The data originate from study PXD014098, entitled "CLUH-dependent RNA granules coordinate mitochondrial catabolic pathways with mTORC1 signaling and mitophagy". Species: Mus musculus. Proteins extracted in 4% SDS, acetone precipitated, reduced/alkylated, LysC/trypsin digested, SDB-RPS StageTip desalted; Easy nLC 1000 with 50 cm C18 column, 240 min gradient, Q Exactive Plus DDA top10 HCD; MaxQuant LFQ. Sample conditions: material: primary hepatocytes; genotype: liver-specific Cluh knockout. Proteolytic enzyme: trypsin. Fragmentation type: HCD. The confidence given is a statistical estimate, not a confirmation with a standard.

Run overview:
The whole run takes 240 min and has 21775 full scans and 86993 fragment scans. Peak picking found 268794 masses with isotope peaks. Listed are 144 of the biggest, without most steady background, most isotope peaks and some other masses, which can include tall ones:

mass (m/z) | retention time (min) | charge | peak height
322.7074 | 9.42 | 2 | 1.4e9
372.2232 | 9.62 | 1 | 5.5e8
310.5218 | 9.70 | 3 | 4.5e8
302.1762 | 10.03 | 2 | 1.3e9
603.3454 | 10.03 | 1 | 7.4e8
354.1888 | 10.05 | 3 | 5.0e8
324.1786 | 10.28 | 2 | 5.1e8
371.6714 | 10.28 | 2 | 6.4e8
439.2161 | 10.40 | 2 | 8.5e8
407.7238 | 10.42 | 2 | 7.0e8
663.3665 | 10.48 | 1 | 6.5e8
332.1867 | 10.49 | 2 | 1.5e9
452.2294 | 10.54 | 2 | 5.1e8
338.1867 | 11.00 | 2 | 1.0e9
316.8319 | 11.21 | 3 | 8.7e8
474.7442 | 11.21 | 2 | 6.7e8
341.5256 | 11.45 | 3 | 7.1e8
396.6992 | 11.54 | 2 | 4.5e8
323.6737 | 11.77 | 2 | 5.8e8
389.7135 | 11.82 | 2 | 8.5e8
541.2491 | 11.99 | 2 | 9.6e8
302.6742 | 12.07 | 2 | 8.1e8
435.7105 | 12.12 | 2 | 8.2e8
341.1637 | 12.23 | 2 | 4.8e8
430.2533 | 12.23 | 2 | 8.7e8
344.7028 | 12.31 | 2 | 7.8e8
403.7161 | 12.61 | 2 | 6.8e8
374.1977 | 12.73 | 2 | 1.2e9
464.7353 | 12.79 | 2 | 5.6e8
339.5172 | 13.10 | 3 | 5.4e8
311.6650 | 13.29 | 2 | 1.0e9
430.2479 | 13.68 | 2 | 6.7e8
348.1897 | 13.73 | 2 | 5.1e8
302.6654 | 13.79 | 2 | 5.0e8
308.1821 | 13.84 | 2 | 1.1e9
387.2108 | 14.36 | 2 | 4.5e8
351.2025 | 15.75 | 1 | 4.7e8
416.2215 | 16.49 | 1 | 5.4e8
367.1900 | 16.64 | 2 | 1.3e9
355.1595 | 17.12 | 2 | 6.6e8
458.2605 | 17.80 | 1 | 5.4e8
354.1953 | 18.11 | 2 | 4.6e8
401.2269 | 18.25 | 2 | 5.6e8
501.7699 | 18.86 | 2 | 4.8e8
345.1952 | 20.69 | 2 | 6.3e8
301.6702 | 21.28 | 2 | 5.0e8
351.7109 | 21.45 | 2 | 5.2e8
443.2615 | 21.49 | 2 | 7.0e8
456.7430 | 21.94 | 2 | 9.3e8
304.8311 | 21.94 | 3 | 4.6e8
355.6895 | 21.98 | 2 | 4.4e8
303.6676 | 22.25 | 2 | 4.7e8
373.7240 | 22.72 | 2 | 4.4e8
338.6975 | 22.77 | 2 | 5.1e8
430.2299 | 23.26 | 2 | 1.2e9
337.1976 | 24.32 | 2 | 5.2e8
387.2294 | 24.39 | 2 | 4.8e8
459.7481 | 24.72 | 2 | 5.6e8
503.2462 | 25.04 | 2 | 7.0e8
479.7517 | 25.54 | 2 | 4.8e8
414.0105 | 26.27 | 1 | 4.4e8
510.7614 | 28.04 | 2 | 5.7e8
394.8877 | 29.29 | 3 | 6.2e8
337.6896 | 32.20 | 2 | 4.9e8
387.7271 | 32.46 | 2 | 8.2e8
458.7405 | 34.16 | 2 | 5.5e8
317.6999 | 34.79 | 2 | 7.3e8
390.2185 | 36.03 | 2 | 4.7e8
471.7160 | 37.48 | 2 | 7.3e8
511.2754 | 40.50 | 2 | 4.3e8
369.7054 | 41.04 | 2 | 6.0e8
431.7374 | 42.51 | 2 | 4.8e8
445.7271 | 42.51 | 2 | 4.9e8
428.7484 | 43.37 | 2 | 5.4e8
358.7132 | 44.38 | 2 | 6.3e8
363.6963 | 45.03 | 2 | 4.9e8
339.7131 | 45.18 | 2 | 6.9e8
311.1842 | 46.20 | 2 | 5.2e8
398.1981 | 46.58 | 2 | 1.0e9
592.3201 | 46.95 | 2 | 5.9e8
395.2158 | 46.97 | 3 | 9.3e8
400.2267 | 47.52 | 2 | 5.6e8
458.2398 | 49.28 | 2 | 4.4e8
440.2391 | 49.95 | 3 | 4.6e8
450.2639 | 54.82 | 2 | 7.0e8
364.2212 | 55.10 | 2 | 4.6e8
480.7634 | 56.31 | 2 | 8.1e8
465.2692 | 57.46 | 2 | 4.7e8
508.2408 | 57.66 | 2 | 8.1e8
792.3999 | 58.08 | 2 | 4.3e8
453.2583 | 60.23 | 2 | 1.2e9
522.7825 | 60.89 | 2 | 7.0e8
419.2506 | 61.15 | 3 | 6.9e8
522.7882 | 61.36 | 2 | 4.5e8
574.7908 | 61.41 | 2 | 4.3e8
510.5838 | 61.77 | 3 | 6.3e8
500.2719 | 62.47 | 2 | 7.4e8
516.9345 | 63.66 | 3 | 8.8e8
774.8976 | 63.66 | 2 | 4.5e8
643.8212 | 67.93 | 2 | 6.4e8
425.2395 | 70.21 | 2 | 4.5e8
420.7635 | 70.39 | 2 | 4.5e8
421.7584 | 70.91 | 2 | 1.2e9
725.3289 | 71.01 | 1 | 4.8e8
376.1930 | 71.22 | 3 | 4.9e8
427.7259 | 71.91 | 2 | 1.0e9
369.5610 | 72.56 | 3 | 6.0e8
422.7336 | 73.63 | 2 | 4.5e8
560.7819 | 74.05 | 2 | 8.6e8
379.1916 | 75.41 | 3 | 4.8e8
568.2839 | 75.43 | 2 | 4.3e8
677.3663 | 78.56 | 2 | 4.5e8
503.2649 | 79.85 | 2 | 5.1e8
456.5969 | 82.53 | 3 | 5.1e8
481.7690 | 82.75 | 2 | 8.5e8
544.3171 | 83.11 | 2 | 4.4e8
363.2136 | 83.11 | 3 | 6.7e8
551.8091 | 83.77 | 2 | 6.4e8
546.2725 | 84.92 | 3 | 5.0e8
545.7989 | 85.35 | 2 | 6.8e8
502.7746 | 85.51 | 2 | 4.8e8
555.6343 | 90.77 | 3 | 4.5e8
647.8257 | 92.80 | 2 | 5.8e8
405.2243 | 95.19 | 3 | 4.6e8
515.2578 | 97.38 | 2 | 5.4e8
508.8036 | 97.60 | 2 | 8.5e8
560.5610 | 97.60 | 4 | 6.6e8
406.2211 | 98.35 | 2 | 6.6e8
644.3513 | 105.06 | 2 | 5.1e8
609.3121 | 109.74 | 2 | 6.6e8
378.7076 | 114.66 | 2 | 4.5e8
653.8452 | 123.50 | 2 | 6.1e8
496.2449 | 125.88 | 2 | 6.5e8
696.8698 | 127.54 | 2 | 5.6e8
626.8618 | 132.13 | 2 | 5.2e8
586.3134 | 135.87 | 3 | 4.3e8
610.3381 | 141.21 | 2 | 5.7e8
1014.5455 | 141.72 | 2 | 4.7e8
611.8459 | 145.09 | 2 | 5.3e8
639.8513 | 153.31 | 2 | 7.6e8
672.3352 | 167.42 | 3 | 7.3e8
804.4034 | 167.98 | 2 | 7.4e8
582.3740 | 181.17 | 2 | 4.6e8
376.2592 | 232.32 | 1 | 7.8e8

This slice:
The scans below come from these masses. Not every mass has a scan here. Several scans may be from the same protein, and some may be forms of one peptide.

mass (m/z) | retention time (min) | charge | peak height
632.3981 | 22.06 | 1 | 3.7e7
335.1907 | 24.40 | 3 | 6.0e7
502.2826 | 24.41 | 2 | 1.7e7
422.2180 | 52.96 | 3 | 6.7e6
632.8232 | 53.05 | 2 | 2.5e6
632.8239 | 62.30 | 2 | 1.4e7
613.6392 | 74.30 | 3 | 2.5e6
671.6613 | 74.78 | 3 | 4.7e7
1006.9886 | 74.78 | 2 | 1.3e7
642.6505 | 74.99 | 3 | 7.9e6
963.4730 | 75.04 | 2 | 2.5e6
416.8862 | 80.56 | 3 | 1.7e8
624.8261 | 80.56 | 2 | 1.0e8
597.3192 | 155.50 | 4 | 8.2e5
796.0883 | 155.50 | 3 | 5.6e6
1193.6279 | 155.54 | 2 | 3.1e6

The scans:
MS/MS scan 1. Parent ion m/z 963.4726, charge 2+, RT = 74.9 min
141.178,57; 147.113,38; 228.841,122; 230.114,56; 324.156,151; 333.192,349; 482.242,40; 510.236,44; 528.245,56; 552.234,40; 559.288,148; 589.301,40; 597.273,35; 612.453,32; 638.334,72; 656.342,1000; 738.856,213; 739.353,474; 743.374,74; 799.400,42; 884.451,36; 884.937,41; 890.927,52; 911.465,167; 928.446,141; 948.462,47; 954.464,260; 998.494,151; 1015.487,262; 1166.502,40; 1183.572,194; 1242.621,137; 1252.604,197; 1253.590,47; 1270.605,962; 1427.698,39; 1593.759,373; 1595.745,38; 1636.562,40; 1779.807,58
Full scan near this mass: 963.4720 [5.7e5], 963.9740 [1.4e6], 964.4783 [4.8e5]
Proposed sequence: SAGLREGQESPASPPEWK (99%)
Protein: Dimethylglycine dehydrogenase, mitochondrial (Dmgdh, Q9DBT9)
Peak labels: 147.113: y1+, 324.156: PPE internal, 333.192: y2+, 510.236: PPEW internal, 559.288: y4+, 638.334: y5-H2O+, 656.342: y5+, 743.374: y6+, 799.400: b8+, 884.451: y16++, 911.465: y8+, 928.446: b9+, 954.464: precursor-H2O++, 998.494: y9+, 1015.487: b10+, 1183.572: b12+, 1252.604: b13-H2O+, 1253.590: b13-NH3+, 1270.605: b13+, 1593.759: b16+, 1779.807: b17+

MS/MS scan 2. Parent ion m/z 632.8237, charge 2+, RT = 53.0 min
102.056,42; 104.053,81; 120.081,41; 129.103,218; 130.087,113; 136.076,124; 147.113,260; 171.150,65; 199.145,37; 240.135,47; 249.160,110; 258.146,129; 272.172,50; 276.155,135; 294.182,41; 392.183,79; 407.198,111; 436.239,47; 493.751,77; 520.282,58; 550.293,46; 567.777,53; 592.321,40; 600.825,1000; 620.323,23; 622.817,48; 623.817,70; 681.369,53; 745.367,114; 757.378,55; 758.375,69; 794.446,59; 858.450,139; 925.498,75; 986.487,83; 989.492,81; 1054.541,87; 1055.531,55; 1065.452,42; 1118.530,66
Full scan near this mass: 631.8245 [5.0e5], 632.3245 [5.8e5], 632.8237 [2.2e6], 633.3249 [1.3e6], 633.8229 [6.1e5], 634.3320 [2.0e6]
Proposed sequence: AGM[Oxidation]RDVVLMEK (90%)
Protein: Dimethylglycine dehydrogenase, mitochondrial (Dmgdh, Q9DBT9)
Peak labels: 102.056: immonium E, 104.053: immonium M, 129.103: y1-H2O+, 130.087: y1-NH3+, 147.113: y1+, 258.146: y2-H2O+, 276.155: y2+, 407.198: y3+, 520.282: y4+, 600.825: precursor-CH4SO++, 623.817: precursor-H2O++, 681.369: b7-CH4SO+, 745.367: b7+, 858.450: b8+, 925.498: b9-CH4SO+, 989.492: b9+, 1054.541: b10-CH4SO+, 1118.530: b10+

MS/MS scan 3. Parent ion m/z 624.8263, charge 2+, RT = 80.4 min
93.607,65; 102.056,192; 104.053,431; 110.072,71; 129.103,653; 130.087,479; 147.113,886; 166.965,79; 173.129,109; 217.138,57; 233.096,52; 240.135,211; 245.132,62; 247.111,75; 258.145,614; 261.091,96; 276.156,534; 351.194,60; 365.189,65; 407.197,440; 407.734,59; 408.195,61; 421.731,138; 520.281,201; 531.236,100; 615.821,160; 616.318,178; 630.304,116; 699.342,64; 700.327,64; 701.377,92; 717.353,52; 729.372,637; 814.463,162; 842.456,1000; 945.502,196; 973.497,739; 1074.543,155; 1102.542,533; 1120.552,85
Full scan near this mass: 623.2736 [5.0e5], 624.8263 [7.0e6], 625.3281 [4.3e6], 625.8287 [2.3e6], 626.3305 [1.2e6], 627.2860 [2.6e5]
Compared with scan 2, this peptide measures about 15.99 Da lighter. Shared peaks include that scan's y1+, y2+, y3+ and y4+. Shifted by that mass: scan 2's b7+ to 729.372, b8+ to 842.456, b9+ to 973.497, b10+ to 1102.542.
Proposed sequence: AGMRDVVLMEK (99%)
Protein: Dimethylglycine dehydrogenase, mitochondrial (Dmgdh, Q9DBT9)
Peak labels: 102.056: immonium E, 104.053: immonium M, 129.103: y1-H2O+, 130.087: y1-NH3+, 147.113: y1+, 217.138: LM-CO internal, 233.096: ME-CO internal, 245.132: LM internal, 258.145: y2-H2O+, 261.091: ME internal, 276.156: y2+, 365.189: b7++, 407.197: y3+, 421.731: b8++, 520.281: y4+, 531.236: b5+, 615.821: precursor-H2O++, 616.318: precursor-NH3++, 630.304: b6+, 701.377: a7+, 729.372: b7+, 814.463: a8+, 842.456: b8+, 945.502: a9+, 973.497: b9+, 1074.543: a10+, 1102.542: b10+

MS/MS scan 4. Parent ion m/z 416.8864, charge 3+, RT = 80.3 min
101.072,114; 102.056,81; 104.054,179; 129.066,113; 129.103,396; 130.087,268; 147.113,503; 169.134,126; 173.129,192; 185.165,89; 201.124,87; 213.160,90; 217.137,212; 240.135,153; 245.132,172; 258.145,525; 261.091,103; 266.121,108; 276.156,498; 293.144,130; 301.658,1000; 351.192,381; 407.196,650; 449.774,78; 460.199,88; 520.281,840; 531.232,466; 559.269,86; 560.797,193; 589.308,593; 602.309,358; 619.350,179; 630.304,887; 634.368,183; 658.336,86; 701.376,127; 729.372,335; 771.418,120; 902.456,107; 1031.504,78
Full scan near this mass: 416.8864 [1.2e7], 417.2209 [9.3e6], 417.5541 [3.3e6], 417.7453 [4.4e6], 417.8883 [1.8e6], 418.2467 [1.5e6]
Same neutral mass as scan 3, at another charge and at about the same time. Shared peaks include scan 3's b5+, b6+, b7+, y1+, y2+, y3+ and y4+.
Proposed sequence: AGMRDVVLMEK (99%)
Protein: Dimethylglycine dehydrogenase, mitochondrial (Dmgdh, Q9DBT9)
Peak labels: 101.072: a2+, 102.056: immonium E, 104.054: immonium M, 129.066: b2+, 129.103: y1-H2O+, 130.087: y1-NH3+, 147.113: y1+, 185.165: VL-CO internal, 213.160: VL internal, 217.137: LM-CO internal, 245.132: LM internal, 258.145: y2-H2O+, 261.091: ME internal, 266.121: b5++, 276.156: y2+, 407.196: y3+, 460.199: GMRD internal, 520.281: y4+, 531.232: b5+, 560.797: y9++, 589.308: y10++, 602.309: a6+, 619.350: y5+, 630.304: b6+, 701.376: a7+, 729.372: b7+

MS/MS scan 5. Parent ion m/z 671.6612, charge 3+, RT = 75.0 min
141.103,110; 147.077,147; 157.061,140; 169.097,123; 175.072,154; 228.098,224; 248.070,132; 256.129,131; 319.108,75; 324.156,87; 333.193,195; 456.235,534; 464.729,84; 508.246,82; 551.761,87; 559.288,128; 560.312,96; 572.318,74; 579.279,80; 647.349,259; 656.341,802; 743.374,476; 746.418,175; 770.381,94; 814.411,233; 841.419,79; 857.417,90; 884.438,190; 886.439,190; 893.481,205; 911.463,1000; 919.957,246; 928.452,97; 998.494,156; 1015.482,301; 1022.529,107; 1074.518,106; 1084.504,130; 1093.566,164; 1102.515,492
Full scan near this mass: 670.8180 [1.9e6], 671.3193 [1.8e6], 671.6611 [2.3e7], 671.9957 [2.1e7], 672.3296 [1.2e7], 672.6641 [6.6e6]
Against scan 1, this peptide measures about 87.03 Da heavier. The peaks in common include scan 1's y2+, y4+, y5+, y6+, y8+, y9+ and y16++. Shifted by that mass: scan 1's b8+ to 886.439 (b9+ here), b9+ to 1015.482 (b10+ here), b10+ to 1102.515 (b11+ here).
Proposed sequence: SSAGLREGQESPASPPEWK (99%)
Protein: Dimethylglycine dehydrogenase, mitochondrial (Dmgdh, Q9DBT9)
Peak labels: 141.103: PA-CO internal, 147.077: a2+, 157.061: b2-H2O+, 169.097: PA internal, 175.072: b2+, 228.098: b3-H2O+, 256.129: SPA internal, 324.156: PPE internal, 333.193: y2+, 456.235: y8++, 508.246: b10++, 551.761: b11++, 559.288: y4+, 572.318: b6+, 579.279: PASPPE internal, 656.341: y5+, 743.374: y6+, 814.411: y7+, 884.438: y16++, 886.439: b9+, 911.463: y8+, 919.957: y17++, 998.494: y9+, 1015.482: b10+, 1074.518: a11+, 1084.504: b11-H2O+, 1102.515: b11+

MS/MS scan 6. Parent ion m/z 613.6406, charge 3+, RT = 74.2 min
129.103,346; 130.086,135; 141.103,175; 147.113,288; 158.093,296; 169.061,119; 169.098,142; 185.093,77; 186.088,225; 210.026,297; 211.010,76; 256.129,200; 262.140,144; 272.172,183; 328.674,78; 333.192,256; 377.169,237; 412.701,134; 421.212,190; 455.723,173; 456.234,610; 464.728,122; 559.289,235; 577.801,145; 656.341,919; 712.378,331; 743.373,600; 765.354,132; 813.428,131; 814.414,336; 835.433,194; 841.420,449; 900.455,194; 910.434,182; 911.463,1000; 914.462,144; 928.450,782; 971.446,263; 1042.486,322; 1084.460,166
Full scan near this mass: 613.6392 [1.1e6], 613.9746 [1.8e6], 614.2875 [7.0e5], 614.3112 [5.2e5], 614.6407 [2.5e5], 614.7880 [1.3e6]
Against scan 1, this peptide measures about 87.03 Da lighter. Shared peaks include scan 1's y1+, y2+, y4+, y5+, y6+ and y8+. Shifted by that mass: scan 1's b8+ to 712.378 (b7+ here), b9+ to 841.420 (b8+ here), b10+ to 928.450 (b9+ here).
Proposed sequence: AGLREGQESPASPPEWK (99%)
Protein: Dimethylglycine dehydrogenase, mitochondrial (Dmgdh, Q9DBT9)
Peak labels: 129.103: y1-H2O+, 130.086: y1-NH3+, 141.103: PA-CO internal, 147.113: y1+, 158.093: GQ-CO internal, 169.098: PA internal, 185.093: SP internal, 186.088: GQ internal, 256.129: SPA internal, 328.674: y5++, 333.192: y2+, 412.701: b8-NH3++, 421.212: b8++, 455.723: b9-H2O++, 456.234: y8++, 464.728: b9++, 559.289: y4+, 656.341: y5+, 712.378: b7+, 743.373: y6+, 813.428: a8+, 814.414: y7+, 841.420: b8+, 900.455: a9+, 910.434: b9-H2O+, 911.463: y8+, 928.450: b9+

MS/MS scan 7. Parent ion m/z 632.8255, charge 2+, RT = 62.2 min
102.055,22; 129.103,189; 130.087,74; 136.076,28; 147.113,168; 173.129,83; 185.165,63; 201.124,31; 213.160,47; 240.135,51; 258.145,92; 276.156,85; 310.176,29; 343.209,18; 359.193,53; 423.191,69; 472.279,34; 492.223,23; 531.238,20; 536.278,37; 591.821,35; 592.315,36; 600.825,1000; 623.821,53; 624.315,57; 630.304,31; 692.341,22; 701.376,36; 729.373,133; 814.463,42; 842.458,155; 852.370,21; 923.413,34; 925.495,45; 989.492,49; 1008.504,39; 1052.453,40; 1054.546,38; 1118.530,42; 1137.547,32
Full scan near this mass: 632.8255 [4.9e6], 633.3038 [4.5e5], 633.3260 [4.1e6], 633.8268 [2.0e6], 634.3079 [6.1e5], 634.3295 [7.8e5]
Same precursor as scan 2, but 9 min later. A modification may sit on another residue here, which would move the fragments between the two sites. The peaks in common include scan 2's b9+, b10+, y1+ and y2+.
Proposed sequence: AGMRDVVLM[Oxidation]EK (99%)
Protein: Dimethylglycine dehydrogenase, mitochondrial (Dmgdh, Q9DBT9)
Peak labels: 102.055: immonium E, 129.103: y1-H2O+, 130.087: y1-NH3+, 147.113: y1+, 258.145: y2-H2O+, 276.156: y2+, 359.193: y6-NH3++, 423.191: y3+, 472.279: y4-CH4SO+, 531.238: b5+, 536.278: y4+, 600.825: precursor-CH4SO++, 623.821: precursor-H2O++, 624.315: precursor-NH3++, 630.304: b6+, 701.376: a7+, 729.373: b7+, 814.463: a8+, 842.458: b8+, 925.495: b9-CH4SO+, 989.492: b9+, 1118.530: b10+
Another precursor seems to contribute: VLEAC[Carbamidomethyl]SIAC[Carbamidomethyl]NK [z=2] - 213.160: b2+, 492.223: y4+, 692.341: y6+, 852.370: y7+, 923.413: y8+, 1052.453: y9+

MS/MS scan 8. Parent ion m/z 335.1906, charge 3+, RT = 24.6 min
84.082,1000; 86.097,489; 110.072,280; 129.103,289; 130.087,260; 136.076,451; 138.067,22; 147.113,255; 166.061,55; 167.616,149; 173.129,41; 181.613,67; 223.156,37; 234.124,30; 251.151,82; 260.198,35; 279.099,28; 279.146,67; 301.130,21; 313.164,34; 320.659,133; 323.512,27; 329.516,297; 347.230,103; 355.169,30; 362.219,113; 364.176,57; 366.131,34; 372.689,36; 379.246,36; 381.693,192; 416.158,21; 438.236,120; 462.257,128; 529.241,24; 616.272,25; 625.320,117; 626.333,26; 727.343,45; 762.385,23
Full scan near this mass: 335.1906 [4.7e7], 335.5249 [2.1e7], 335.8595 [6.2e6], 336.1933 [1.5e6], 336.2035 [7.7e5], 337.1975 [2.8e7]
Proposed sequence: KIHYDSIK (99%)
Protein: Dimethylglycine dehydrogenase, mitochondrial (Dmgdh, Q9DBT9)
Peak labels: 84.082: immonium K-NH3, 86.097: immonium L/I, 110.072: immonium H, 129.103: y1-H2O+, 130.087: y1-NH3+, 136.076: immonium Y, 147.113: y1+, 181.613: b3-NH3++, 223.156: IH-CO internal, 251.151: IH internal, 260.198: y2+, 279.099: YD internal, 301.130: HY internal, 313.164: y5++, 320.659: b5-NH3++, 329.516: precursor-NH3+++, 347.230: y3+, 362.219: b3-NH3+, 364.176: b6-NH3++, 366.131: YDS internal, 372.689: b6++, 379.246: b3+, 381.693: y6++, 416.158: HYD internal, 438.236: y7++, 462.257: y4+, 529.241: IHYD internal, 625.320: y5+, 727.343: b6-NH3+, 762.385: y6+

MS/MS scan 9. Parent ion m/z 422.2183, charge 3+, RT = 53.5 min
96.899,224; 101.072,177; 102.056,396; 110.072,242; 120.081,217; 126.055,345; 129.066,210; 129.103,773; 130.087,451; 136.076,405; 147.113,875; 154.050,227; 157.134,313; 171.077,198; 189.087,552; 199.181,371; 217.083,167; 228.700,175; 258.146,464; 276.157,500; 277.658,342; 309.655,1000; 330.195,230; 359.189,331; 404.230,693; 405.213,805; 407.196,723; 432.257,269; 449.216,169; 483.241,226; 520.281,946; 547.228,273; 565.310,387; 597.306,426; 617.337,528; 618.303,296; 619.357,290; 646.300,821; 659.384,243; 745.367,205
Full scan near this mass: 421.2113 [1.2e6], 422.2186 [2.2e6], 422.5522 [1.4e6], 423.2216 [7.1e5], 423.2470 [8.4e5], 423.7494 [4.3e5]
Same neutral mass as scan 2, in a different charge state and at about the same time. Shared peaks include scan 2's b7+, y1+, y2+, y3+ and y4+.
Proposed sequence: AGM[Oxidation]RDVVLMEK (99%)
Protein: Dimethylglycine dehydrogenase, mitochondrial (Dmgdh, Q9DBT9)
Peak labels: 101.072: a2+, 102.056: immonium E, 129.066: b2+, 129.103: y1-H2O+, 130.087: y1-NH3+, 147.113: y1+, 258.146: y2-H2O+, 276.157: y2+, 407.196: y3+, 520.281: y4+, 547.228: b5+, 565.310: y10-CH4SO++, 597.306: y10++, 618.303: a6+, 646.300: b6+, 745.367: b7+

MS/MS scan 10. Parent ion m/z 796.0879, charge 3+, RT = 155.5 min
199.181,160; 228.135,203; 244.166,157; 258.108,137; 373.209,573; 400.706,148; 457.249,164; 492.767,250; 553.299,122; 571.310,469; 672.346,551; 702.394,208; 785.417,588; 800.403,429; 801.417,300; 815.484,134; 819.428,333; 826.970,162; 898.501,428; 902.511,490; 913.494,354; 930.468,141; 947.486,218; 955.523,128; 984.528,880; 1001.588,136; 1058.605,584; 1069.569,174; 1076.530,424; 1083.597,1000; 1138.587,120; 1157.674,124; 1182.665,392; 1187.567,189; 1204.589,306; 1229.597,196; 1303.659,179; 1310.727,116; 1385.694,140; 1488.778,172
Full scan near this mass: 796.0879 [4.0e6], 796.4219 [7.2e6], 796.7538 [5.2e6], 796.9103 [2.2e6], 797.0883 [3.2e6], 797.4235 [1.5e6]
Proposed sequence: DRAETVIIGGGC[Carbamidomethyl]VGVSLAYHLAK (90%)
Protein: Dimethylglycine dehydrogenase, mitochondrial (Dmgdh, Q9DBT9)
Peak labels: 228.135: IGG internal, 702.394: y6+, 785.417: b7+, 815.484: y7+, 898.501: b8+, 902.511: y8+, 955.523: b9+, 1001.588: y9+, 1058.605: y10+, 1069.569: b11+, 1157.674: y11+, 1229.597: b12+, 1385.694: b14+, 1488.778: y15+

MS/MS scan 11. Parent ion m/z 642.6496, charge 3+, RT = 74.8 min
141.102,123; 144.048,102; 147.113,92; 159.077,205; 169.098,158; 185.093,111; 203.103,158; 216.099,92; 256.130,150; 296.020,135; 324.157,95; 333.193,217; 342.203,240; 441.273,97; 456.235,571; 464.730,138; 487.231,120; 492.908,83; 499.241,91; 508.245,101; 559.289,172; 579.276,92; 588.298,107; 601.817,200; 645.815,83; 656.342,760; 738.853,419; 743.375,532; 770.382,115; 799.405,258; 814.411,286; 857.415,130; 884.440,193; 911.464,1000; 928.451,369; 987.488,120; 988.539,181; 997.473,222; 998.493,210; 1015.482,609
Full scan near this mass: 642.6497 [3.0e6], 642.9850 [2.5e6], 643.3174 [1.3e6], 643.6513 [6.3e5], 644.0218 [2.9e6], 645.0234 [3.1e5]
Same neutral mass as scan 1, in a different charge state and at about the same time. Shared peaks include scan 1's y1+, y2+, y4+, y5+, y6+, y8+, y9+ and y16++.
Proposed sequence: SAGLREGQESPASPPEWK (99%)
Protein: Dimethylglycine dehydrogenase, mitochondrial (Dmgdh, Q9DBT9)
Peak labels: 141.102: PA-CO internal, 147.113: y1+, 159.077: b2+, 169.098: PA internal, 185.093: SP internal, 216.099: b3+, 256.130: SPA internal, 324.157: PPE internal, 333.193: y2+, 456.235: y8++, 464.730: b9++, 499.241: b10-H2O++, 508.245: b10++, 559.289: y4+, 579.276: PASPPE internal, 656.342: y5+, 743.375: y6+, 799.405: b8+, 814.411: y7+, 884.440: y16++, 911.464: y8+, 928.451: b9+, 987.488: a10+, 997.473: b10-H2O+, 998.493: y9+, 1015.482: b10+

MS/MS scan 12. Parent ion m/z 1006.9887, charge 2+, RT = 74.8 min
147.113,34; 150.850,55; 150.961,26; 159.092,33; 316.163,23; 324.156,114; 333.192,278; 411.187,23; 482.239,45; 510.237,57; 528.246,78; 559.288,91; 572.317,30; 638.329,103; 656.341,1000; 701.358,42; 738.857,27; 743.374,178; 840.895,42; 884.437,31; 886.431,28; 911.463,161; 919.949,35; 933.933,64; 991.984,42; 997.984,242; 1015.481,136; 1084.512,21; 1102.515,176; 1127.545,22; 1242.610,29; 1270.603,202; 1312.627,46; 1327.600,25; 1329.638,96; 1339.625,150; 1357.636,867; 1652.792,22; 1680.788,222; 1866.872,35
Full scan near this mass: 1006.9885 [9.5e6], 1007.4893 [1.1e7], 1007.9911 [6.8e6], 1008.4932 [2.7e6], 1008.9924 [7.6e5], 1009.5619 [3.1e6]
Same neutral mass as scan 5, in a different charge state and at about the same time. Shared peaks include scan 5's b11+, y2+, y4+, y5+, y6+, y8+, y16++ and y17++.
Proposed sequence: SSAGLREGQESPASPPEWK (99%)
Protein: Dimethylglycine dehydrogenase, mitochondrial (Dmgdh, Q9DBT9)
Peak labels: 147.113: y1+, 159.092: immonium W, 316.163: y2-NH3+, 324.156: PPE internal, 333.192: y2+, 411.187: SPPE internal, 510.237: PPEW internal, 559.288: y4+, 572.317: b6+, 638.329: y5-H2O+, 656.341: y5+, 701.358: b7+, 743.374: y6+, 840.895: b17++, 884.437: y16++, 886.431: b9+, 911.463: y8+, 919.949: y17++, 933.933: b18++, 997.984: precursor-H2O++, 1015.481: b10+, 1084.512: b11-H2O+, 1102.515: b11+, 1127.545: y10+, 1242.610: a13+, 1270.603: b13+, 1312.627: y12+, 1329.638: a14+, 1339.625: b14-H2O+, 1357.636: b14+, 1652.792: a17+, 1680.788: b17+, 1866.872: b18+

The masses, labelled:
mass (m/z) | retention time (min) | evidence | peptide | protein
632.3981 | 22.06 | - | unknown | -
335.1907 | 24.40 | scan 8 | KIHYDSIK | Dmgdh
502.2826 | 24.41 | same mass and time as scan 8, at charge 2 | KIHYDSIK | Dmgdh
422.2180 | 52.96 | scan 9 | AGM[Oxidation]RDVVLMEK | Dmgdh
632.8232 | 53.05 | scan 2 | AGM[Oxidation]RDVVLMEK | Dmgdh
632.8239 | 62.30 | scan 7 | AGMRDVVLM[Oxidation]EK | Dmgdh
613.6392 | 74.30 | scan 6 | AGLREGQESPASPPEWK | Dmgdh
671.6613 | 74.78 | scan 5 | SSAGLREGQESPASPPEWK | Dmgdh
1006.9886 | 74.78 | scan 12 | SSAGLREGQESPASPPEWK | Dmgdh
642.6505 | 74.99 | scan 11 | SAGLREGQESPASPPEWK | Dmgdh
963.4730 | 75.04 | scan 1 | SAGLREGQESPASPPEWK | Dmgdh
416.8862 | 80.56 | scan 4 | AGMRDVVLMEK | Dmgdh
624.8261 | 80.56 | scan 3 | AGMRDVVLMEK | Dmgdh
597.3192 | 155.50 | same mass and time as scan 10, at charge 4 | DRAETVIIGGGC[Carbamidomethyl]VGVSLAYHLAK | Dmgdh
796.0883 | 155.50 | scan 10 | DRAETVIIGGGC[Carbamidomethyl]VGVSLAYHLAK | Dmgdh
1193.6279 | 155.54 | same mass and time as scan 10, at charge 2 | DRAETVIIGGGC[Carbamidomethyl]VGVSLAYHLAK | Dmgdh

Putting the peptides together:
- Scans 1, 2, 3, 4, 5, 6, 7, 8, 9, 10, 11 and 12: 6 peptides of Dimethylglycine dehydrogenase, mitochondrial (Dmgdh, Q9DBT9). These scans cover residues 22-74 and 100-107 of its 869 residues.